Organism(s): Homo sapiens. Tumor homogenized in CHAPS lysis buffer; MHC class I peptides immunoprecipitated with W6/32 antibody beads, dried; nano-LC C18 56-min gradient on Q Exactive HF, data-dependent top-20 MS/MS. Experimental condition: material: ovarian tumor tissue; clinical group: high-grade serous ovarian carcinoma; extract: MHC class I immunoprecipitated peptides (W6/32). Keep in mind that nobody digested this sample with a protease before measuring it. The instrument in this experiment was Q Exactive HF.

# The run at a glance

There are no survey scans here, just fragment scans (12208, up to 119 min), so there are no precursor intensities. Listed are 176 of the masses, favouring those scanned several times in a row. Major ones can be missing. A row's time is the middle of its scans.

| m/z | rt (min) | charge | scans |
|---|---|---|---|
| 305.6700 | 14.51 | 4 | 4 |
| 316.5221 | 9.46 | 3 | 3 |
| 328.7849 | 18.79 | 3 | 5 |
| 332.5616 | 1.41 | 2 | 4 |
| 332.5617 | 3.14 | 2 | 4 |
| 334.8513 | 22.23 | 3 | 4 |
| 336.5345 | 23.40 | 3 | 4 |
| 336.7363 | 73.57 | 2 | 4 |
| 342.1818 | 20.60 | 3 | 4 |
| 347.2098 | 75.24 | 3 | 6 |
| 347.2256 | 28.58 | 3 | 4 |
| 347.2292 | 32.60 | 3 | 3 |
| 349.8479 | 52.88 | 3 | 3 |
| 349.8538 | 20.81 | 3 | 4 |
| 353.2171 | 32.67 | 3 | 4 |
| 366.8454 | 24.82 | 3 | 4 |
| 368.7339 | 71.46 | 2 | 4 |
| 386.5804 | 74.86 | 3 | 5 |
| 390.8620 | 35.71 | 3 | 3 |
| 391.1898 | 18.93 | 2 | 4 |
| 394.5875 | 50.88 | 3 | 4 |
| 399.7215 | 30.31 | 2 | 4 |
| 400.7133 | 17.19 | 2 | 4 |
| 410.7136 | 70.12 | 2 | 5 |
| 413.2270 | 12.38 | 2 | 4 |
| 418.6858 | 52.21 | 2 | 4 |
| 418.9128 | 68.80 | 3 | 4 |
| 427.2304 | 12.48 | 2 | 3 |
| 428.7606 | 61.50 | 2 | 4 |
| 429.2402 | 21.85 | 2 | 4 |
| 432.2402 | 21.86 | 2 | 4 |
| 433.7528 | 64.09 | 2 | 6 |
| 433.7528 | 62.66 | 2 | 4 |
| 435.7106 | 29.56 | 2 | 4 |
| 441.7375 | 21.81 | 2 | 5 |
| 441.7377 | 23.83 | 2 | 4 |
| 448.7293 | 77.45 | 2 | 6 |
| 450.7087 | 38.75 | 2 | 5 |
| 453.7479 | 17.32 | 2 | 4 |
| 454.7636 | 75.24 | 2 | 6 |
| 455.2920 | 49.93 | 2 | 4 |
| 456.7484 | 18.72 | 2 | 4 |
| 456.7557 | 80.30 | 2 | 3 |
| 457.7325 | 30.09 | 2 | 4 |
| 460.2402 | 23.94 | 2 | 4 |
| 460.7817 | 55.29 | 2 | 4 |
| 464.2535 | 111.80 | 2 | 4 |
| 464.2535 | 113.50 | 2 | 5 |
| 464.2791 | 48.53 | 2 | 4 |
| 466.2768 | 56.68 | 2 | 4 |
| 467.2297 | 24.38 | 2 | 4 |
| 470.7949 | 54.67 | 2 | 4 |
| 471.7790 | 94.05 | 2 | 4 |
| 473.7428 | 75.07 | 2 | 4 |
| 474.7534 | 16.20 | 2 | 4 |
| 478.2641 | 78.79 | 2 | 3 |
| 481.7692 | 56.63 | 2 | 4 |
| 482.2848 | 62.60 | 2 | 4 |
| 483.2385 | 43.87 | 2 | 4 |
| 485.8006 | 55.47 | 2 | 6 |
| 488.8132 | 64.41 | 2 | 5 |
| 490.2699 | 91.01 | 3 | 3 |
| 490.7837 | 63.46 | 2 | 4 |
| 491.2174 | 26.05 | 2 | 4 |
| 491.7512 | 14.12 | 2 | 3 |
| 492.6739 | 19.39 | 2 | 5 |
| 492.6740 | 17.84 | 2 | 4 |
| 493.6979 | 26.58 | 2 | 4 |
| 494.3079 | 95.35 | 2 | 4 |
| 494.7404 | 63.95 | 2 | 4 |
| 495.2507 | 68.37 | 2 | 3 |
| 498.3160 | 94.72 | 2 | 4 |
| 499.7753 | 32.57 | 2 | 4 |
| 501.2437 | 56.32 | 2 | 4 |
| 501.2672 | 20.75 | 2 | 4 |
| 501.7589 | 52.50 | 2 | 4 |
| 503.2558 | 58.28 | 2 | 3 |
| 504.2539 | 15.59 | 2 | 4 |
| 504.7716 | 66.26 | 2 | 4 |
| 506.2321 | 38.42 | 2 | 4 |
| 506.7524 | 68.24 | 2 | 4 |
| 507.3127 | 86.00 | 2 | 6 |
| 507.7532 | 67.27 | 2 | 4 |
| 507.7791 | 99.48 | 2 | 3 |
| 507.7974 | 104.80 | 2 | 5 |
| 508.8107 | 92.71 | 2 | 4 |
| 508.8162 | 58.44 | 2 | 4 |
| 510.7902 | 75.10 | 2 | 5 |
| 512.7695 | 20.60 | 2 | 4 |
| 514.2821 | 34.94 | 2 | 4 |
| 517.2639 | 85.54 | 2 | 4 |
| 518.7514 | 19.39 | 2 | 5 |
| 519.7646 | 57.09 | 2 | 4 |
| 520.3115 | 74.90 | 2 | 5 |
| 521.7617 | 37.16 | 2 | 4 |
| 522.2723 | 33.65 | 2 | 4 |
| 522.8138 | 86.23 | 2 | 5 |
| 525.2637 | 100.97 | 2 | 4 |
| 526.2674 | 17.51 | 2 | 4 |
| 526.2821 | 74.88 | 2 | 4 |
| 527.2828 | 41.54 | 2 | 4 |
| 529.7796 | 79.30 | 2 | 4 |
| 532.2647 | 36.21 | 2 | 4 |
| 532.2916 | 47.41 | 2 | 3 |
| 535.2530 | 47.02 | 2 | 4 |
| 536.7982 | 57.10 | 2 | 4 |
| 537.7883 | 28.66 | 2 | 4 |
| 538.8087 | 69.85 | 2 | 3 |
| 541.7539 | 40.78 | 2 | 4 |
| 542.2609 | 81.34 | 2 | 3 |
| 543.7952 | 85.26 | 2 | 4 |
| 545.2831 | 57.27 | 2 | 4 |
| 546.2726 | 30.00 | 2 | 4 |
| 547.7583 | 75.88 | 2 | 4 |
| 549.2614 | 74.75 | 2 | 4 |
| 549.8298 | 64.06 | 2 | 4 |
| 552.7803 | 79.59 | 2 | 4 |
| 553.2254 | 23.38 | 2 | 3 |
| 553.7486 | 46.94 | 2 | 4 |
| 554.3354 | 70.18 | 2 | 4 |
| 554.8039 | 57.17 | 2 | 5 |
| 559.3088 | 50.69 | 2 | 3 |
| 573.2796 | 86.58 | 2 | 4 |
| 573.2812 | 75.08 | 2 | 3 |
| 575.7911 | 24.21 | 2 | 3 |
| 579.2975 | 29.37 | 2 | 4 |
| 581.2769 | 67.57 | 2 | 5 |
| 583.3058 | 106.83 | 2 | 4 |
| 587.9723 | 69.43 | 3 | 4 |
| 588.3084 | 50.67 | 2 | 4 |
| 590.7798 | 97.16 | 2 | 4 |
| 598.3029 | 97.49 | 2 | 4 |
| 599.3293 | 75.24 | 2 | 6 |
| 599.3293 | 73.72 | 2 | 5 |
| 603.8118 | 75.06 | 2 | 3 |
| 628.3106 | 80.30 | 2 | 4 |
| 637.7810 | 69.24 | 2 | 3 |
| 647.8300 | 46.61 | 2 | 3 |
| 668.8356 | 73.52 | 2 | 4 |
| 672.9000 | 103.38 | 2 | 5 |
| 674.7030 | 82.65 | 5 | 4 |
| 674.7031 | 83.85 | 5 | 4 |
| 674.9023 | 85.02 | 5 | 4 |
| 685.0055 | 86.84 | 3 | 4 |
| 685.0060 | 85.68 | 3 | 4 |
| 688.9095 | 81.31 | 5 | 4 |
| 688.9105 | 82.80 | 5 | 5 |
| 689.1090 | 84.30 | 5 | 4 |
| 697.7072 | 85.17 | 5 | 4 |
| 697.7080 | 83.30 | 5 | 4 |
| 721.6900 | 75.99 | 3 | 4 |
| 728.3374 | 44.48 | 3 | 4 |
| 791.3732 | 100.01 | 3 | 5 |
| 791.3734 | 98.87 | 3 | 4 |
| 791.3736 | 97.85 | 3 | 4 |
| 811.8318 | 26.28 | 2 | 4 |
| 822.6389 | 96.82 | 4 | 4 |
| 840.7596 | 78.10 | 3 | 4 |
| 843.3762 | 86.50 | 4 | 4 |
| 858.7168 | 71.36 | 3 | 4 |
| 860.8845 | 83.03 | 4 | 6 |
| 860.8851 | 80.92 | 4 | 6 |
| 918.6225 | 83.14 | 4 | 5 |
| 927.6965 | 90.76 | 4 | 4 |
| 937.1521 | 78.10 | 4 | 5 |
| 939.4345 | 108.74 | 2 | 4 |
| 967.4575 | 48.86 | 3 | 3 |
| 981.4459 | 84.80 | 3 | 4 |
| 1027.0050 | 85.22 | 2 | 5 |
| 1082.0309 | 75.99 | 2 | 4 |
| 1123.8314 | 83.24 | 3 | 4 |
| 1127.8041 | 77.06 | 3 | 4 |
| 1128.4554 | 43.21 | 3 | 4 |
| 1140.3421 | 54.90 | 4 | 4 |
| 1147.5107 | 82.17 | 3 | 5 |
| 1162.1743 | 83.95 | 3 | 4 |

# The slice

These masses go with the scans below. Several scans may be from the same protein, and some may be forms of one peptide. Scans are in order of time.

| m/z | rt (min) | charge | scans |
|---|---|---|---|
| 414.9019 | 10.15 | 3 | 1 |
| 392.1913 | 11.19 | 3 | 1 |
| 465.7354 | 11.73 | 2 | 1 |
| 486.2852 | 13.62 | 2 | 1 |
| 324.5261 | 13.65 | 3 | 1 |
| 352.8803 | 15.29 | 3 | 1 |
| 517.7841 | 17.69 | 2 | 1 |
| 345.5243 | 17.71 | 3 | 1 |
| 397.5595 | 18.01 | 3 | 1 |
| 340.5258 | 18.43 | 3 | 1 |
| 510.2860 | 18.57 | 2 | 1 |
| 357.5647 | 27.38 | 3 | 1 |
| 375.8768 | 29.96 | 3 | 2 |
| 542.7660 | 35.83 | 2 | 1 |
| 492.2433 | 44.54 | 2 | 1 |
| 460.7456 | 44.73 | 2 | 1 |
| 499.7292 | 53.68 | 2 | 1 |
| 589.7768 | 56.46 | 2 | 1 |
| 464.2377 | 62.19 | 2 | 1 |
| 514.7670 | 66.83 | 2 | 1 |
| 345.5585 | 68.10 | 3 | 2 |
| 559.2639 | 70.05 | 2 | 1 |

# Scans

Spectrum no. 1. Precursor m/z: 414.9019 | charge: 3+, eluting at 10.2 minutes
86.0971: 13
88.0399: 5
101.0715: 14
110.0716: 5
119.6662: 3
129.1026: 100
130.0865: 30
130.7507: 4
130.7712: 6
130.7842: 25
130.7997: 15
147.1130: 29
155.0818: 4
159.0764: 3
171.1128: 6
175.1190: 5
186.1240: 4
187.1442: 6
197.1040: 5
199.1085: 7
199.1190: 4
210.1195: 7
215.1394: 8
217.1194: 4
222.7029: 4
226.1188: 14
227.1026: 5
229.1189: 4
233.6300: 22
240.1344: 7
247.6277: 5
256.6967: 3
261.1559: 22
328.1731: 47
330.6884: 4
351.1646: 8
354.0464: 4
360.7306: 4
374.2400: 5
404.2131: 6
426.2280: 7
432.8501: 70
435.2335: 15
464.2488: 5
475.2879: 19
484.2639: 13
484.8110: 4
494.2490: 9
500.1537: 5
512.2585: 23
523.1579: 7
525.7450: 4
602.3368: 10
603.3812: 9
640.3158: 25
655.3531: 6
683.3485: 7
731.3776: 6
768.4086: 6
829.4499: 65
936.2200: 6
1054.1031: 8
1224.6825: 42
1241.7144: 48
Interpretation: GRNPSQKTINK - confident
Protein: EF-hand calcium-binding domain-containing protein 7 (EFCAB7, A8K855)
Fragment assignments: y1+ +K (147.1130), y2+ +N (261.1559), y3+ +I (374.2400), y4+ +T (475.2879), y5+ +K (603.3812), b3+ +GRN (328.1731), b5+ +PS (512.2585), b6+ +Q (640.3158), b7+ +K (768.4086), b8++ +T (435.2335), y1-H2O+ (129.1026), y1-NH3+ (130.0865), b2-NH3+ (197.1040), b5-H2O+ (494.2490), b5-H2O++ (247.6277), b8-H2O++ (426.2280), a5+ (484.2639), Imm-L/I (86.0971), Imm-Q (101.0715)

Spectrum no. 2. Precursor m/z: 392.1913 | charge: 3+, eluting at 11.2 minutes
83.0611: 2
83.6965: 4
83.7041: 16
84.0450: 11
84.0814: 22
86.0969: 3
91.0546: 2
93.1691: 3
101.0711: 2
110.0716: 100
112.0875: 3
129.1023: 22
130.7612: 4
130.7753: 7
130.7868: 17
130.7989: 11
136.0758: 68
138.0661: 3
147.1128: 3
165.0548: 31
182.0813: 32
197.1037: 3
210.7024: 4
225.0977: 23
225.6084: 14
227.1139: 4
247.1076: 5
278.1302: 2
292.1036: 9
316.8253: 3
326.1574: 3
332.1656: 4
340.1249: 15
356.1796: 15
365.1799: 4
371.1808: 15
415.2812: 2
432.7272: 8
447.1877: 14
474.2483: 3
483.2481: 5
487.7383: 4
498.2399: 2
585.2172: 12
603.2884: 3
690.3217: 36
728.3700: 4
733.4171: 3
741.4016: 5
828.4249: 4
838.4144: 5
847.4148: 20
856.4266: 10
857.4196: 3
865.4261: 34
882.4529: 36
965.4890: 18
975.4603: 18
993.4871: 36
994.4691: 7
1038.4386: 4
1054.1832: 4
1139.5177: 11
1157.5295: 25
Interpretation: HSDKSRPGQY - confident
Protein: Na(+)/H(+) exchange regulatory cofactor NHE-RF2 (NHERF2, Q15599)
Fragment assignments: y1+ +Y (182.0813), b2+ +HS (225.0977), b3+ +D (340.1249), b5++ +KS (278.1302), b6++ +R (356.1796), b8+ +PG (865.4261), b9+ +Q (993.4871), y4-NH3+ (447.1877), y5-NH3+ (603.2884), y6-NH3+ (690.3217), b4-H2O++ (225.6084), b8-H2O+ (847.4148), a2+ (197.1037), a9+ (965.4890), Imm-Q-NH3 (84.0450), Imm-K-NH3 (84.0814), Imm-Q (101.0711), Imm-H (110.0716), Imm-R-NH3 (112.0875), Imm-Y (136.0758)

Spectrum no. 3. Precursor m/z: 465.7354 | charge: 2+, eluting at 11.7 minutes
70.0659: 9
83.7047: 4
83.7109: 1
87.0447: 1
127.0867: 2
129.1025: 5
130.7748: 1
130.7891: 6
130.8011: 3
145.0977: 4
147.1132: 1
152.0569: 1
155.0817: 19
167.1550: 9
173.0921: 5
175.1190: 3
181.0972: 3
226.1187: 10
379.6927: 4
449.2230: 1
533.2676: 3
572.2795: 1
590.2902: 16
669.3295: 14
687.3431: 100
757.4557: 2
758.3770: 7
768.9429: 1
Interpretation: ATAPGTQER - confident
Protein: Rho GTPase-activating protein 23 (ARHGAP23, Q9P227)
Fragment assignments: y1+ +R (175.1190), y4+ +TQE (533.2676), y5+ +G (590.2902), y6+ +P (687.3431), y7+ +A (758.3770), y7++ (379.6927), b2+ +AT (173.0921), y5-H2O+ (572.2795), y6-H2O+ (669.3295), b2-H2O+ (155.0817), b3-H2O+ (226.1187), a2+ (145.0977), Imm-P (70.0659)

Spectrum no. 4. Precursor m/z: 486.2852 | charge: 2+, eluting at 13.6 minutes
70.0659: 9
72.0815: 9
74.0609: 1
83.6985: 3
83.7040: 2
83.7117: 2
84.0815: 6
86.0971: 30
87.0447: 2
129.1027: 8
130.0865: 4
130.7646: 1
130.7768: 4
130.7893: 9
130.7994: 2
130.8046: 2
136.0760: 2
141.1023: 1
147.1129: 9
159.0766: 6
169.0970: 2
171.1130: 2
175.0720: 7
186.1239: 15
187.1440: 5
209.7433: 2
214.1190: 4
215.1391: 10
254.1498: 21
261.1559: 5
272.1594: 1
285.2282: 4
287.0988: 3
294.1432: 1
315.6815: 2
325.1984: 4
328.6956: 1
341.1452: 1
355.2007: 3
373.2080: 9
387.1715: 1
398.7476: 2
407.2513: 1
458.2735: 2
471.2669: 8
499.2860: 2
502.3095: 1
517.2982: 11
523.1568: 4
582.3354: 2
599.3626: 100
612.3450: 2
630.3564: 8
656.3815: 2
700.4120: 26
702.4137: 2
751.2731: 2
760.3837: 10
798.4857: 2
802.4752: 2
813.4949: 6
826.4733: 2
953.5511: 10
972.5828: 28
Interpretation: GTLTPARQK - confident
Protein: Phosphomannomutase 1 (PMM1, Q92871)
Fragment assignments: y1+ +K (147.1129), y4+ +ARQ (502.3095), y5+ +P (599.3626), y6+ +T (700.4120), y7+ +L (813.4949), y7++ (407.2513), b2+ +GT (159.0766), b3+ +L (272.1594), b4+ +T (373.2080), y1-H2O+ (129.1027), y1-NH3+ (130.0865), y5-NH3+ (582.3354), b3-H2O+ (254.1498), b4-H2O+ (355.2007), internal PA-CO (141.1023), internal PA (169.0970), internal TL-CO (187.1440), internal TL (215.1391), internal PAR (325.1984), Imm-P (70.0659), Imm-T (74.0609), Imm-K-NH3 (84.0815), Imm-L/I (86.0971)

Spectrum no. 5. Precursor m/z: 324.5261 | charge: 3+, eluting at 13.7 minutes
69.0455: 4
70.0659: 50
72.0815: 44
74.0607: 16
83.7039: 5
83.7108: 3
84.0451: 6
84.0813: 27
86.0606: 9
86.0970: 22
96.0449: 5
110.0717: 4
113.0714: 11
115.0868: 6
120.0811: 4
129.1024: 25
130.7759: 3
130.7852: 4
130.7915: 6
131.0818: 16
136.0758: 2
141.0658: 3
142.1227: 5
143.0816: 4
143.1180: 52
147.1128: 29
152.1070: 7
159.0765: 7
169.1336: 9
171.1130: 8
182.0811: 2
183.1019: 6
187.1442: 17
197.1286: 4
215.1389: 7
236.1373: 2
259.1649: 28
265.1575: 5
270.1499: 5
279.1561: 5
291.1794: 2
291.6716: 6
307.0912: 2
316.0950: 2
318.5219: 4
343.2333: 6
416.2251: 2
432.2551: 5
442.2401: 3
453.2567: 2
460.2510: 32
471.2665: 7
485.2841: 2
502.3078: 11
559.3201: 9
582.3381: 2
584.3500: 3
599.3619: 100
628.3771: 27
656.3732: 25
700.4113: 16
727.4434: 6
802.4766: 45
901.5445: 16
The same neutral mass as scan 4, at another charge and at about the same time. Recurring here: scan 4's b2+, y1+, y4+, y5+ and y6+.
Interpretation: GTLTPARQK - confident
Protein: Phosphomannomutase 1 (PMM1, Q92871)
Fragment assignments: y1+ +K (147.1128), y1++ (74.0607), y4+ +ARQ (502.3078), y5+ +P (599.3619), y6+ +T (700.4113), b2+ +GT (159.0765), y1-H2O+ (129.1024), y4-NH3+ (485.2841), y5-NH3+ (582.3381), y5-NH3++ (291.6716), b2-H2O+ (141.0658), a2+ (131.0818), p-H2O+++ (318.5219), internal PARQ (453.2567), Imm-P (70.0659), Imm-Q-NH3 (84.0451), Imm-K-NH3 (84.0813), Imm-L/I (86.0970)

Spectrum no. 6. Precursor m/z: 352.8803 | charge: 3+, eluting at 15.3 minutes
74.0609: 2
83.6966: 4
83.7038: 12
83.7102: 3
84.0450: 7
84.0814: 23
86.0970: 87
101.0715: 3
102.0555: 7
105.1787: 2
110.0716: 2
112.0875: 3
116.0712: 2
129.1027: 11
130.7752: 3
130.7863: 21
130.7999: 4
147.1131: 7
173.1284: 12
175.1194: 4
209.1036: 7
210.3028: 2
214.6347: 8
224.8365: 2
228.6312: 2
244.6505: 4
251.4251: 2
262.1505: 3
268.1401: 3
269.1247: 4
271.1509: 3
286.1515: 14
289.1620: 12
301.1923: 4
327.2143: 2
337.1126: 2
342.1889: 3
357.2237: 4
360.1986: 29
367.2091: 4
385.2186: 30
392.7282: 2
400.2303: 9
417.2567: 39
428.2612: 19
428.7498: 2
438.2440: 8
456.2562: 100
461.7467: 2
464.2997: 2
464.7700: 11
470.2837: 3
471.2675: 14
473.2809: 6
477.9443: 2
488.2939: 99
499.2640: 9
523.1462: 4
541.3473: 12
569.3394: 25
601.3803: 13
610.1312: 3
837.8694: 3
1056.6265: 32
Interpretation: ERVALANRK - confident
Protein: Peptidyl-prolyl cis-trans isomerase FKBP8 (FKBP8, Q14318)
Fragment assignments: y1+ +K (147.1131), y1++ (74.0609), y3+ +NR (417.2567), y4+ +A (488.2939), y4++ (244.6505), y5+ +L (601.3803), y5++ (301.1923), y8++ +RVA (464.2997), b2+ +ER (286.1515), b3+ +V (385.2186), b4+ +A (456.2562), b4++ (228.6312), b5+ +L (569.3394), y1-H2O+ (129.1027), y3-NH3+ (400.2303), y4-H2O+ (470.2837), y4-NH3+ (471.2675), b2-H2O+ (268.1401), b2-NH3+ (269.1247), b3-H2O+ (367.2091), b4-H2O+ (438.2440), a1+ (102.0555), a3+ (357.2237), a4+ (428.2612), a5+ (541.3473), p+ (1056.6265), internal NR (271.1509), internal RVA (327.2143), internal ANR (342.1889), Imm-E-H2O (84.0450), Imm-K-NH3 (84.0814), Imm-L/I (86.0970), Imm-R-NH3 (112.0875)

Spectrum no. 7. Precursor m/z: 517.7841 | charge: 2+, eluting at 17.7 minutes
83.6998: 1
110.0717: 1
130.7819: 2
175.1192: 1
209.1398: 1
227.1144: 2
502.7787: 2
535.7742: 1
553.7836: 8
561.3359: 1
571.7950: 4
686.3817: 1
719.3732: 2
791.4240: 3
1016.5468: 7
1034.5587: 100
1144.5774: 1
Interpretation: SRTEVISSR - fairly confident
Protein: Mucin-16 (MUC16, Q8WXI7)
Fragment assignments: y1+ +R (175.1192), y5+ (561.3359), y7+ +TE (791.4240), b6+ (686.3817), b2-NH3+ (227.1144), p+ (1034.5587)

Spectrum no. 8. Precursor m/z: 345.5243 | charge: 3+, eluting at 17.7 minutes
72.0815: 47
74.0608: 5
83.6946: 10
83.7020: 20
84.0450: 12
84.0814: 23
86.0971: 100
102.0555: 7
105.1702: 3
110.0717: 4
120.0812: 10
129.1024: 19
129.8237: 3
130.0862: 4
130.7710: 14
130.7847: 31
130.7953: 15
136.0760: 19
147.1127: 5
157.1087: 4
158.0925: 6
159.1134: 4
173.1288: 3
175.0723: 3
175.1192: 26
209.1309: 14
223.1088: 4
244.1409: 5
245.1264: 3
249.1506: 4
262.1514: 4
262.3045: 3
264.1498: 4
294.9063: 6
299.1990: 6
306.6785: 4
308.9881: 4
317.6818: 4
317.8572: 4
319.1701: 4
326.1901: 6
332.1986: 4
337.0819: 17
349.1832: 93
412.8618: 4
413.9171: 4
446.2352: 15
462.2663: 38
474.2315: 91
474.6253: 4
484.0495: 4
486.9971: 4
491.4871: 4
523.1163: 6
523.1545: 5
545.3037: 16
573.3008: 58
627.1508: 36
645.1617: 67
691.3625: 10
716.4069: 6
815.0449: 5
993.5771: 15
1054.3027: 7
Interpretation: SRTEVISSR - confident
Protein: Mucin-16 (MUC16, Q8WXI7)
Fragment assignments: y1+ +R (175.1192), y2+ +S (262.1514), y3+ +S (349.1832), y4+ +I (462.2663), b2+ +SR (244.1409), b4+ +TE (474.2315), b5+ +V (573.3008), y1-H2O+ (157.1087), y1-NH3+ (158.0925), y2-NH3+ (245.1264), a4+ (446.2352), a5+ (545.3037), internal SS (175.0723), Imm-V (72.0815), Imm-T (74.0608), Imm-E-H2O (84.0450), Imm-L/I (86.0971), Imm-E (102.0555)

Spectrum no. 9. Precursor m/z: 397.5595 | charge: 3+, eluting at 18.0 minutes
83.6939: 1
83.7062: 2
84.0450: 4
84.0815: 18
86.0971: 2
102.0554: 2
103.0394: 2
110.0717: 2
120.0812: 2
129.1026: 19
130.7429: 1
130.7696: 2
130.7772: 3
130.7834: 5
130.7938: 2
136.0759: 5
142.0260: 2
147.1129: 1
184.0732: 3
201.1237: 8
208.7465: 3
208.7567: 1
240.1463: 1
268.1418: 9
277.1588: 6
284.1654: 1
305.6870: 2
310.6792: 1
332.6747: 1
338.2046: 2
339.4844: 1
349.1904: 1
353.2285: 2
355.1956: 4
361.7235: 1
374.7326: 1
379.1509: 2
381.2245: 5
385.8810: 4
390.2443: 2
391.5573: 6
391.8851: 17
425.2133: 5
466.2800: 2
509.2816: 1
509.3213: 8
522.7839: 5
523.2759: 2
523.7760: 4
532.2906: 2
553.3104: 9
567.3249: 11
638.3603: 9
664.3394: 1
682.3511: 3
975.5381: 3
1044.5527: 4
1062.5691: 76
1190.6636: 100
Interpretation: [Gln->pyro-Glu]-QRLKEYRSK - confident
Protein: Large ribosomal subunit protein eL13 (RPL13, P26373)
Fragment assignments: y1+ +K (147.1129), y3+ +RS (390.2443), y4+ +Y (553.3104), y4++ (277.1588), y5+ +E (682.3511), b2+ +[Gln->pyro-Glu]-QR (268.1418), b3+ +L (381.2245), b4+ +K (509.3213), b5+ +E (638.3603), b8+ +YRS (1044.5527), b8++ (522.7839), y1-H2O+ (129.1026), y5-H2O+ (664.3394), y5-H2O++ (332.6747), b5-H2O++ (310.6792), a1+ (84.0450), a2+ (240.1463), a3+ (353.2285), p-H2O+++ (391.5573), p-NH3+++ (391.8851), p+ (1190.6636), Imm-K-NH3 (84.0815), Imm-L/I (86.0971), Imm-E (102.0554), Imm-Y (136.0759)

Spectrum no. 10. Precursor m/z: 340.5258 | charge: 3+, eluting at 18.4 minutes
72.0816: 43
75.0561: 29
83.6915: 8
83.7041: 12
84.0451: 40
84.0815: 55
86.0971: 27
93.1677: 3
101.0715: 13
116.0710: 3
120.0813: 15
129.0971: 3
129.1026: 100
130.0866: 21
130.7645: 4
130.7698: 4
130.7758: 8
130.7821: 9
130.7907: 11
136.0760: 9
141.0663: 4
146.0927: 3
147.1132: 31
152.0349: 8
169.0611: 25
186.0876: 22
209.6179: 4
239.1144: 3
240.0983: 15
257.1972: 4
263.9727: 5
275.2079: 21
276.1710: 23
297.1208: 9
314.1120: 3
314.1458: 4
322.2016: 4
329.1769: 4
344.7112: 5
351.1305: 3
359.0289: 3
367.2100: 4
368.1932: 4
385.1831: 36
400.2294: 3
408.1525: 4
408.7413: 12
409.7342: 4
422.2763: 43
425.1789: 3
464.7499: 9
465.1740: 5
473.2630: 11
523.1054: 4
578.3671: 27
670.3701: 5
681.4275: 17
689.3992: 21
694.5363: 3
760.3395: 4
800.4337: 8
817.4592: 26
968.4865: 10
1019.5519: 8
Interpretation: GQQQGVFKK - confident
Protein: Protein TANC2 (TANC2, Q9HCD6)
Fragment assignments: y1+ +K (147.1132), y2+ +K (275.2079), y3+ +F (422.2763), y5+ +GV (578.3671), b2+ +GQ (186.0876), b3+ +Q (314.1458), y1-H2O+ (129.1026), y1-NH3+ (130.0866), y2-H2O+ (257.1972), y6-NH3+ (689.3992), y7-NH3+ (817.4592), y8-NH3++ (473.2630), b2-NH3+ (169.0611), b3-NH3+ (297.1208), b4-NH3+ (425.1789), internal QQQ (385.1831), Imm-V (72.0816), Imm-Q-NH3 (84.0451), Imm-K-NH3 (84.0815), Imm-Q (101.0715), Imm-F (120.0813)

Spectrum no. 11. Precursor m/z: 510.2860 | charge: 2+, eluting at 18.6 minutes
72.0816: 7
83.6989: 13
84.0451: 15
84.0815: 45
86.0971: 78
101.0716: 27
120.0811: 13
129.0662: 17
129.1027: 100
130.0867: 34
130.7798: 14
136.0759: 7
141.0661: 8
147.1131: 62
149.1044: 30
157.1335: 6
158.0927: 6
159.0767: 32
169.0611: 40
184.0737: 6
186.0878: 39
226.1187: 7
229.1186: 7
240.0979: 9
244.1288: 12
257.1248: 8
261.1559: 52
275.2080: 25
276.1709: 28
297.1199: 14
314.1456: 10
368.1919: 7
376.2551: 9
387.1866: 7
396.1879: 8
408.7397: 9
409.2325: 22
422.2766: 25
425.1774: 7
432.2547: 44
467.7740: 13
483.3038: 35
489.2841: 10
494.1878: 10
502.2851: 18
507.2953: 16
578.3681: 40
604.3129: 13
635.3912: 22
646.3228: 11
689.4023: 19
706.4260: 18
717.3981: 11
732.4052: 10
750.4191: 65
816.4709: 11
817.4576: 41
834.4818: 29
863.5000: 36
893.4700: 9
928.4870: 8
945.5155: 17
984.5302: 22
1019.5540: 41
The same neutral mass as scan 10, at another charge and at about the same time. Shared peaks include scan 10's b2+, b3+, y1+, y2+, y3+ and y5+.
Interpretation: GQQQGVFKK - confident
Protein: Protein TANC2 (TANC2, Q9HCD6)
Fragment assignments: y1+ +K (147.1131), y2+ +K (275.2080), y3+ +F (422.2766), y5+ +GV (578.3681), y6+ +Q (706.4260), y7+ +Q (834.4818), b2+ +GQ (186.0878), b3+ +Q (314.1456), y1-H2O+ (129.1027), y1-NH3+ (130.0867), y6-NH3+ (689.4023), y7-NH3+ (817.4576), y7-NH3++ (409.2325), y8-NH3+ (945.5155), b2-NH3+ (169.0611), b3-NH3+ (297.1199), b4-NH3+ (425.1774), a2+ (158.0927), Imm-V (72.0816), Imm-Q-NH3 (84.0451), Imm-K-NH3 (84.0815), Imm-Q (101.0716), Imm-F (120.0811)

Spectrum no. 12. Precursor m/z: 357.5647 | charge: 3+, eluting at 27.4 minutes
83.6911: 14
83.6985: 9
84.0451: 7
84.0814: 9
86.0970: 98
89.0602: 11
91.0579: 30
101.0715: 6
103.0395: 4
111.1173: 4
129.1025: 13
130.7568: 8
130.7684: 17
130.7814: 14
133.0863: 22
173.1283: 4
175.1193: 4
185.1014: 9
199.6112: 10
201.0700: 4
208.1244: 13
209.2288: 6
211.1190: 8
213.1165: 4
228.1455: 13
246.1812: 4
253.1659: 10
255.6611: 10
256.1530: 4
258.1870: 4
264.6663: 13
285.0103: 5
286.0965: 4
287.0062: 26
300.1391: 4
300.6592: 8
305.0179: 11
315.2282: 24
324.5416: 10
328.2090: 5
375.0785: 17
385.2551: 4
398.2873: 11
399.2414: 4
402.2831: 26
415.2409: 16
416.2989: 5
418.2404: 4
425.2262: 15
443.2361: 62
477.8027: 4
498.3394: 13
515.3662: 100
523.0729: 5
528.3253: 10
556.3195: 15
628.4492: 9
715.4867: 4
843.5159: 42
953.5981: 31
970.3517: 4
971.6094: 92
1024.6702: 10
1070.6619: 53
Interpretation: ARQSIIRKV - confident
Protein: ADP-ribosylation factor-like protein 6-interacting protein 4 (ARL6IP4, Q66PJ3)
Fragment assignments: y2+ +KV (246.1812), y3+ +R (402.2831), y4+ +I (515.3662), y4++ (258.1870), y5+ +I (628.4492), y6+ +S (715.4867), b2+ +AR (228.1455), b4+ +QS (443.2361), b5+ +I (556.3195), b8+ +IRK (953.5981), y3-NH3+ (385.2551), y4-NH3+ (498.3394), b2-NH3+ (211.1190), b4-H2O+ (425.2262), b4-H2O++ (213.1165), a3+ (328.2090), a4+ (415.2409), a5+ (528.3253), internal IRK (398.2873), Imm-Q-NH3 (84.0451), Imm-K-NH3 (84.0814), Imm-L/I (86.0970), Imm-Q (101.0715)

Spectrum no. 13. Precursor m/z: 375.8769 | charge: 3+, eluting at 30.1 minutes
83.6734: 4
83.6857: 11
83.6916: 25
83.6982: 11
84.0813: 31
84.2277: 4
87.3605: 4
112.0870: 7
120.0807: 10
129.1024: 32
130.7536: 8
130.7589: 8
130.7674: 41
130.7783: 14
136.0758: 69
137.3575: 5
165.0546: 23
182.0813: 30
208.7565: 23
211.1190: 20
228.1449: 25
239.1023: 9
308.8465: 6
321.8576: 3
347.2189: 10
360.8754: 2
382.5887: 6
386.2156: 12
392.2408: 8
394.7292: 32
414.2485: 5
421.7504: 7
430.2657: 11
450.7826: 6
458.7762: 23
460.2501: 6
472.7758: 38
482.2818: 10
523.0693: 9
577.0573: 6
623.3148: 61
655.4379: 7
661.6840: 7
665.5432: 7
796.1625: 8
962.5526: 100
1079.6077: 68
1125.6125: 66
Interpretation: ARFKERVGY - confident
Protein: Uncharacterized protein KIAA1143 (KIAA1143, Q96AT1)
Fragment assignments: y1+ +Y (182.0813), y2+ +G (239.1023), y5+ +ERV (623.3148), b2+ +AR (228.1449), b6++ (394.7292), b8++ +VG (472.7758), b2-NH3+ (211.1190), b6-NH3++ (386.2156), a3+ (347.2189), p+ (1125.6125), internal KER (414.2485), Imm-K-NH3 (84.0813), Imm-R-NH3 (112.0870), Imm-F (120.0807), Imm-Y (136.0758)

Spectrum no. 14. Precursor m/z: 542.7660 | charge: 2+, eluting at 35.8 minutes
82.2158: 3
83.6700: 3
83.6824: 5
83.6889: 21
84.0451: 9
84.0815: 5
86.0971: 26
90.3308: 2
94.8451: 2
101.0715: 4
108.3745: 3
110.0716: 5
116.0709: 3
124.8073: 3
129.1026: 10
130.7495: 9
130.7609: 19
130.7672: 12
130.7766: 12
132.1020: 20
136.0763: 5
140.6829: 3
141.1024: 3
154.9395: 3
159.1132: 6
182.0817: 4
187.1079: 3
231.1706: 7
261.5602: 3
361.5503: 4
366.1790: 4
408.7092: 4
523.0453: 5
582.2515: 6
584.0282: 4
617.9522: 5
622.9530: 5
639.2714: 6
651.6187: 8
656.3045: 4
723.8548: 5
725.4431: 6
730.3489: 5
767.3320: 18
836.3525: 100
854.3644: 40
Interpretation: VEHTDGQSVL - confident
Protein: Sorting nexin-4 (SNX4, O95219)
Fragment assignments: y1+ +L (132.1020), y2+ +V (231.1706), b3+ +VEH (366.1790), b5+ +TD (582.2515), b6+ +G (639.2714), b7+ +Q (767.3320), b8+ +S (854.3644), b8-H2O+ (836.3525), internal SV-CO (159.1132), internal SV (187.1079), Imm-E-H2O (84.0451), Imm-L/I (86.0971), Imm-Q (101.0715), Imm-H (110.0716)

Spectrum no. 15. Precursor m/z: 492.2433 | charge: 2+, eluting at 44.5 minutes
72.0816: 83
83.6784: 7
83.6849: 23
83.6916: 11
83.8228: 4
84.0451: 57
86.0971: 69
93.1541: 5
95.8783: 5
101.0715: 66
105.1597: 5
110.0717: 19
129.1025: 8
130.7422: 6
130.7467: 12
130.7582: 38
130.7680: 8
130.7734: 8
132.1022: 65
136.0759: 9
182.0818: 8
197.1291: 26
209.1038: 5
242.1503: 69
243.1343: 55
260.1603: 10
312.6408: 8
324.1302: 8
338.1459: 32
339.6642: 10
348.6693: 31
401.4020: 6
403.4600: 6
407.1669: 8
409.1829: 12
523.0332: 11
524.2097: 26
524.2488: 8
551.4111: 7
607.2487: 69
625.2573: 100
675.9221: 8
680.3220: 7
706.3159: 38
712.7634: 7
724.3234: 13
Interpretation: AEHADTVQL - confident
Protein: Gamma-tubulin complex component 2 (TUBGCP2, Q9BSJ2)
Fragment assignments: y1+ +L (132.1022), y2+ +Q (260.1603), b3+ +AEH (338.1459), b4+ +A (409.1829), b5+ +D (524.2097), b6+ +T (625.2573), b7+ +V (724.3234), y2-H2O+ (242.1503), y2-NH3+ (243.1343), b6-H2O+ (607.2487), b7-H2O+ (706.3159), internal HA (209.1038), internal HAD (324.1302), Imm-V (72.0816), Imm-E-H2O (84.0451), Imm-L/I (86.0971), Imm-Q (101.0715), Imm-H (110.0717)

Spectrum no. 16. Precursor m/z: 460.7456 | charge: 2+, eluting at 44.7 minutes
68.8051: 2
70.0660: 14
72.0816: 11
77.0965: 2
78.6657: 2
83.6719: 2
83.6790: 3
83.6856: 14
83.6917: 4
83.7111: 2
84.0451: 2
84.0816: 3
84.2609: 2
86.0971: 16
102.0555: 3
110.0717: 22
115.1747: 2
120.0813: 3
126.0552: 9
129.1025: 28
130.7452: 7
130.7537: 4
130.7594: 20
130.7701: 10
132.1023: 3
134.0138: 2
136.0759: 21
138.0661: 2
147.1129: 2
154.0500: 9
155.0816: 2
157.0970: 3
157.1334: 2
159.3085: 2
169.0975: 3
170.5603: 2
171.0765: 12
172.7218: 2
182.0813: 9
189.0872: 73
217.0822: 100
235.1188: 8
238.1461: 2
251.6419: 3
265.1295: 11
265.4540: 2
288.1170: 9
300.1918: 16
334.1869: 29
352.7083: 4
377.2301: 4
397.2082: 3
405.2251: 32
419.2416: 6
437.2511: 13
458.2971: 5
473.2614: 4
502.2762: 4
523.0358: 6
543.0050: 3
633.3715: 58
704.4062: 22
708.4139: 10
Interpretation: SEAPVHPAL - confident
Protein: Platelet glycoprotein V (GP5, P40197)
Fragment assignments: y1+ +L (132.1023), y3+ +PA (300.1918), y4+ +H (437.2511), y6+ +PV (633.3715), y7+ +A (704.4062), y7++ (352.7083), b2+ +SE (217.0822), b3+ +A (288.1170), y4-H2O+ (419.2416), a2+ (189.0872), internal AP (169.0975), internal HP (235.1188), internal PVH (334.1869), internal EAPV (397.2082), internal APVH (405.2251), internal PVHPA (502.2762), Imm-P (70.0660), Imm-V (72.0816), Imm-E-H2O (84.0451), Imm-L/I (86.0971), Imm-E (102.0555), Imm-H (110.0717)

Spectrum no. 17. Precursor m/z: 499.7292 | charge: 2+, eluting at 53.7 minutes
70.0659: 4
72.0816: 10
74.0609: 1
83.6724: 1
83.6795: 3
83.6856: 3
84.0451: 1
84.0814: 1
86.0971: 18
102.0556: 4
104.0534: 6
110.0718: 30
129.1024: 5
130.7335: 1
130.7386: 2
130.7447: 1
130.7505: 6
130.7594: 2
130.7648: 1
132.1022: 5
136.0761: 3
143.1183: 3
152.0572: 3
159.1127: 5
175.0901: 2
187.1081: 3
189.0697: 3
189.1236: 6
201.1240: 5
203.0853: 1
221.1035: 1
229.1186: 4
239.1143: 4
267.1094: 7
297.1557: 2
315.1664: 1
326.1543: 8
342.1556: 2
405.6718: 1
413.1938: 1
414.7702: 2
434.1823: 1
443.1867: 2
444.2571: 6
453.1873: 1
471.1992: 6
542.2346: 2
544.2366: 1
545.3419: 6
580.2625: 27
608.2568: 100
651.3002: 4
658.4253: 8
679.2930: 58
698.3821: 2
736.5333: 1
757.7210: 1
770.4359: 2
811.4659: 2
Interpretation: HEFGHAMGL - confident
Protein: 72 kDa type IV collagenase (MMP2, P08253)
Fragment assignments: y1+ +L (132.1022), y2+ +G (189.1236), b2+ +HE (267.1094), b4+ +FG (471.1992), b5+ +H (608.2568), b6+ +A (679.2930), b7++ +M (405.6718), b8++ +G (434.1823), b4-H2O+ (453.1873), a2+ (239.1143), a5+ (580.2625), a6+ (651.3002), internal AM-CO (175.0901), internal MG (189.0697), internal AM (203.0853), internal FGH (342.1556), internal FGHA (413.1938), Imm-E-H2O (84.0451), Imm-L/I (86.0971), Imm-E (102.0556), Imm-M (104.0534), Imm-H (110.0718)

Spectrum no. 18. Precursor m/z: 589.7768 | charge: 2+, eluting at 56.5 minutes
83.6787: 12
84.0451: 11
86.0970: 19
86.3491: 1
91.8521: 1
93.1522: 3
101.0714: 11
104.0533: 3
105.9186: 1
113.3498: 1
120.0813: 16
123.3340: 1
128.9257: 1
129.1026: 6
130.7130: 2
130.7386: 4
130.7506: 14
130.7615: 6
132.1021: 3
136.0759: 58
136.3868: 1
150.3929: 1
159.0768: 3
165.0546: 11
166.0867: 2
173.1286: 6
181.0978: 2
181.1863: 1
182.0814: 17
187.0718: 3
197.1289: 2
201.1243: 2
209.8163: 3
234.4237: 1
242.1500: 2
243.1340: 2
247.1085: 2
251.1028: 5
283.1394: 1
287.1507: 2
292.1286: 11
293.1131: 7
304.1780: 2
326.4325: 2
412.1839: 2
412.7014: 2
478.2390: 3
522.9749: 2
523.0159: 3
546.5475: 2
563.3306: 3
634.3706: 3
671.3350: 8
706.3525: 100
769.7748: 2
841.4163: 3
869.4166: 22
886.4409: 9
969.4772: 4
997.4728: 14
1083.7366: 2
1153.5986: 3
Interpretation: FRSSIDYQY - confident
Protein: CCR4-NOT transcription complex subunit 8 (CNOT8, Q9UFF9)
Fragment assignments: y1+ +Y (182.0814), b2+ +FR (304.1780), b4+ +SS (478.2390), b6+ +ID (706.3525), b7+ +Y (869.4166), b8+ +Q (997.4728), y2-H2O+ (292.1286), y2-NH3+ (293.1131), b2-NH3+ (287.1507), a7+ (841.4163), a8+ (969.4772), internal SI-CO (173.1286), internal SI (201.1243), Imm-Q-NH3 (84.0451), Imm-L/I (86.0970), Imm-Q (101.0714), Imm-F (120.0813), Imm-Y (136.0759)

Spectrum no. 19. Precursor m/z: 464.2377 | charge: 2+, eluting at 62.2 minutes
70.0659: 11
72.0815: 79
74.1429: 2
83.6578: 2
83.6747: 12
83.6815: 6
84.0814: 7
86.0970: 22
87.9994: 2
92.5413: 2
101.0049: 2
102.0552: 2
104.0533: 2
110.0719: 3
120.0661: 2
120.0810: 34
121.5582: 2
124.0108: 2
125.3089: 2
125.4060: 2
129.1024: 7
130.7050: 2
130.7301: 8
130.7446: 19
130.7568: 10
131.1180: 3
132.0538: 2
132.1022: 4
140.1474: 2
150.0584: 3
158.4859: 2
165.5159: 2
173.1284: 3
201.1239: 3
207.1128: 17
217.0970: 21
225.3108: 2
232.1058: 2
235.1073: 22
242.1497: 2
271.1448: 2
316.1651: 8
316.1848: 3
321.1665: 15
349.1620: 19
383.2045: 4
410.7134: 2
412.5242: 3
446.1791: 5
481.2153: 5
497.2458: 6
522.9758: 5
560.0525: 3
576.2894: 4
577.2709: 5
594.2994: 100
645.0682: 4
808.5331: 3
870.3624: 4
Interpretation: FSVPGGHNL - fairly confident
Protein: Guanylate-binding protein 4 (GBP4, Q96PP9)
Fragment assignments: y1+ +L (132.1022), y3+ +HN (383.2045), y5+ +GG (497.2458), y6+ +P (594.2994), b2+ +FS (235.1073), y6-NH3+ (577.2709), b2-H2O+ (217.0970), b3-H2O+ (316.1651), a2+ (207.1128), internal PGGH (349.1620), Imm-P (70.0659), Imm-V (72.0815), Imm-L/I (86.0970), Imm-H (110.0719), Imm-F (120.0810)

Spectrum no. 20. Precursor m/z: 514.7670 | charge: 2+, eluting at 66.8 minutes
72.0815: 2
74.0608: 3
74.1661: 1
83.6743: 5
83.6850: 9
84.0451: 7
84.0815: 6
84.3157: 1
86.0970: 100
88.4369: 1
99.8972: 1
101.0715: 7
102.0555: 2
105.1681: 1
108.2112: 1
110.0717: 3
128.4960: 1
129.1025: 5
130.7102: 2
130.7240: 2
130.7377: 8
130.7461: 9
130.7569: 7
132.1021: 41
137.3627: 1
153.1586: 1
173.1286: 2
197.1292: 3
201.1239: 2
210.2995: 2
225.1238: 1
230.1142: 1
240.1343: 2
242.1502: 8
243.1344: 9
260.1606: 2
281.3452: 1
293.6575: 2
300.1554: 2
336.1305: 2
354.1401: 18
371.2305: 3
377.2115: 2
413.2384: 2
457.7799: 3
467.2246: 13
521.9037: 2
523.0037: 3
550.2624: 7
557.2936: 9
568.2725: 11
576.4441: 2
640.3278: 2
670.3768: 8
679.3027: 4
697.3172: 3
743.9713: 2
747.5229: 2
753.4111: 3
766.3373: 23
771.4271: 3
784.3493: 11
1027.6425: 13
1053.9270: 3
Interpretation: SEHLTESIL - confident
Protein: Guanylate-binding protein 4 (GBP4, Q96PP9)
Fragment assignments: y1+ +L (132.1021), b3+ +SEH (354.1401), b4+ +L (467.2246), b5+ +T (568.2725), b6+ +E (697.3172), b7+ +S (784.3493), b3-H2O+ (336.1305), b5-H2O+ (550.2624), b6-H2O+ (679.3027), b7-H2O+ (766.3373), internal SI-CO (173.1286), internal SI (201.1239), Imm-T (74.0608), Imm-E-H2O (84.0451), Imm-L/I (86.0970), Imm-E (102.0555), Imm-H (110.0717)

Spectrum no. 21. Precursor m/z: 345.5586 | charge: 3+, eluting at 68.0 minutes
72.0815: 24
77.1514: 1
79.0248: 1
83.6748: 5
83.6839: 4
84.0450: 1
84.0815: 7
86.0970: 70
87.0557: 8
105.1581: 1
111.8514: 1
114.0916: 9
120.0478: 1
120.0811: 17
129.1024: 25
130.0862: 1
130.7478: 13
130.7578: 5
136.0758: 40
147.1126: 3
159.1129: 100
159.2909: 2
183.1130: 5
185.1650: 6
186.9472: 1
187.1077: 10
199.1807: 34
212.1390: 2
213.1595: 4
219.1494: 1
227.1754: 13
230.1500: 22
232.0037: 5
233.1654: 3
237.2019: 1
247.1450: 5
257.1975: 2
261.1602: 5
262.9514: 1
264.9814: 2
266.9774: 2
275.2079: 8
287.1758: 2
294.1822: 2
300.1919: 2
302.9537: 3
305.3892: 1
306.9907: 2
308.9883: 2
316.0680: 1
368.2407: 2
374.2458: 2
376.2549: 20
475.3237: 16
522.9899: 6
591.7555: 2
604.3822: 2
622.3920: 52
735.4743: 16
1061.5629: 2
Interpretation: SVLLFVTKK - confident
Protein: ATP-dependent RNA helicase DDX42 (DDX42, Q86XP3)
Fragment assignments: y1+ +K (147.1126), y2+ +K (275.2079), y3+ +T (376.2549), y4+ +V (475.3237), y5+ +F (622.3920), y6+ +L (735.4743), y6++ (368.2407), b2+ +SV (187.1077), b3+ +L (300.1919), y1-H2O+ (129.1024), y1-NH3+ (130.0862), y2-H2O+ (257.1975), y5-H2O+ (604.3822), a2+ (159.1129), internal VL-CO (185.1650), internal LL-CO (199.1807), internal TK-H2O (212.1390), internal VL (213.1595), internal FV-CO (219.1494), internal LL (227.1754), internal TK (230.1500), internal LF-CO (233.1654), internal FV (247.1450), internal LF (261.1602), internal LLF (374.2458), Imm-V (72.0815), Imm-K-NH3 (84.0815), Imm-L/I (86.0970), Imm-F (120.0811)

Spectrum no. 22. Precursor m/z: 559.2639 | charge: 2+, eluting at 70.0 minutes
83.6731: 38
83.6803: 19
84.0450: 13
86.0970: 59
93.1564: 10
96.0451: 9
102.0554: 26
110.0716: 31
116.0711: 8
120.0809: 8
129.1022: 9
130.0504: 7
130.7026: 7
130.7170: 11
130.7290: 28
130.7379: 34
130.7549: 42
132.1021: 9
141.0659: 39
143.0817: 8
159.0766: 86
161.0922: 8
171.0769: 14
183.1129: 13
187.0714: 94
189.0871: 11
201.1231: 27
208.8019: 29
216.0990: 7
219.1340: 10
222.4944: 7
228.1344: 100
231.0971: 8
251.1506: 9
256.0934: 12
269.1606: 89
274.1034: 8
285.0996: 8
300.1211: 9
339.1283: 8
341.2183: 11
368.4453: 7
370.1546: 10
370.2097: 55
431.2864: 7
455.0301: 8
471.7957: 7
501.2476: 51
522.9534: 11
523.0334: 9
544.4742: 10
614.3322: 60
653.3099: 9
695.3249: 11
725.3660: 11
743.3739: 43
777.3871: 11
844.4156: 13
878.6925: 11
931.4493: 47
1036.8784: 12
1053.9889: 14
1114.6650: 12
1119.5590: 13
Interpretation: GESTELMTHL - confident
Protein: PDZ and LIM domain protein 4 (PDLIM4, P50479)
Fragment assignments: y1+ +L (132.1021), y2+ +H (269.1606), y3+ +T (370.2097), y4+ +M (501.2476), y5+ +L (614.3322), y6+ +E (743.3739), y7+ +T (844.4156), y8+ +S (931.4493), b2+ +GE (187.0714), b3+ +S (274.1034), y2-H2O+ (251.1506), y6-H2O+ (725.3660), b3-H2O+ (256.0934), a2+ (159.0766), internal ST-CO (161.0922), internal ST-H2O (171.0769), internal ST (189.0871), internal TE (231.0971), internal MTH (370.1546), Imm-E-H2O (84.0450), Imm-L/I (86.0970), Imm-E (102.0554), Imm-H (110.0716)

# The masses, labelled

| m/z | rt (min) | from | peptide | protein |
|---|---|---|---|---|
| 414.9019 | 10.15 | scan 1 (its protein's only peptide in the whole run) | GRNPSQKTINK | EFCAB7 (rests on one peptide) |
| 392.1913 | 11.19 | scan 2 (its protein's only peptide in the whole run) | HSDKSRPGQY | NHERF2 (rests on one peptide) |
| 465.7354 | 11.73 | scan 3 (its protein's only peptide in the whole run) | ATAPGTQER | ARHGAP23 (rests on one peptide) |
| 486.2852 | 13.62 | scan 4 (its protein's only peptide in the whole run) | GTLTPARQK | PMM1 (rests on one peptide) |
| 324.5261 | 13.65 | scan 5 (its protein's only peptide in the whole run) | GTLTPARQK | PMM1 (rests on one peptide) |
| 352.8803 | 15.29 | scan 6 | ERVALANRK | FKBP8 |
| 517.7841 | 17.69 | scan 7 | SRTEVISSR | MUC16 |
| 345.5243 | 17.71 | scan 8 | SRTEVISSR | MUC16 |
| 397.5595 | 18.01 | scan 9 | [Gln->pyro-Glu]-QRLKEYRSK | RPL13 |
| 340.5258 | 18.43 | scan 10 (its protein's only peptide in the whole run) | GQQQGVFKK | TANC2 (rests on one peptide) |
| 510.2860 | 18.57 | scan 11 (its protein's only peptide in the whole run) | GQQQGVFKK | TANC2 (rests on one peptide) |
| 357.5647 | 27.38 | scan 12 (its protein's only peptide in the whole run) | ARQSIIRKV | ARL6IP4 (rests on one peptide) |
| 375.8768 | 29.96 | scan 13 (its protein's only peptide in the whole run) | ARFKERVGY | KIAA1143 (rests on one peptide) |
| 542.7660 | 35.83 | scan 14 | VEHTDGQSVL | SNX4 |
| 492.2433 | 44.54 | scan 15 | AEHADTVQL | TUBGCP2 |
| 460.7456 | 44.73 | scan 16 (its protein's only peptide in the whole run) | SEAPVHPAL | GP5 (rests on one peptide) |
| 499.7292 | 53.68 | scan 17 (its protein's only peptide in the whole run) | HEFGHAMGL | MMP2 (rests on one peptide) |
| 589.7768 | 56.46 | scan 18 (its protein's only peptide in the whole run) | FRSSIDYQY | CNOT8 (rests on one peptide) |
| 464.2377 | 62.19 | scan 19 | FSVPGGHNL | GBP4 |
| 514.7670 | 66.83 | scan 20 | SEHLTESIL | GBP4 |
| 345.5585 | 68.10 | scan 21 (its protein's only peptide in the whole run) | SVLLFVTKK | DDX42 (rests on one peptide) |
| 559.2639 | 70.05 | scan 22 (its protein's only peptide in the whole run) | GESTELMTHL | PDLIM4 (rests on one peptide) |

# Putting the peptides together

- Scans 19 and 20: 2 peptides of Guanylate-binding protein 4 (GBP4, Q96PP9). These scans cover residues 429-437 and 441-449 of its 640 residues.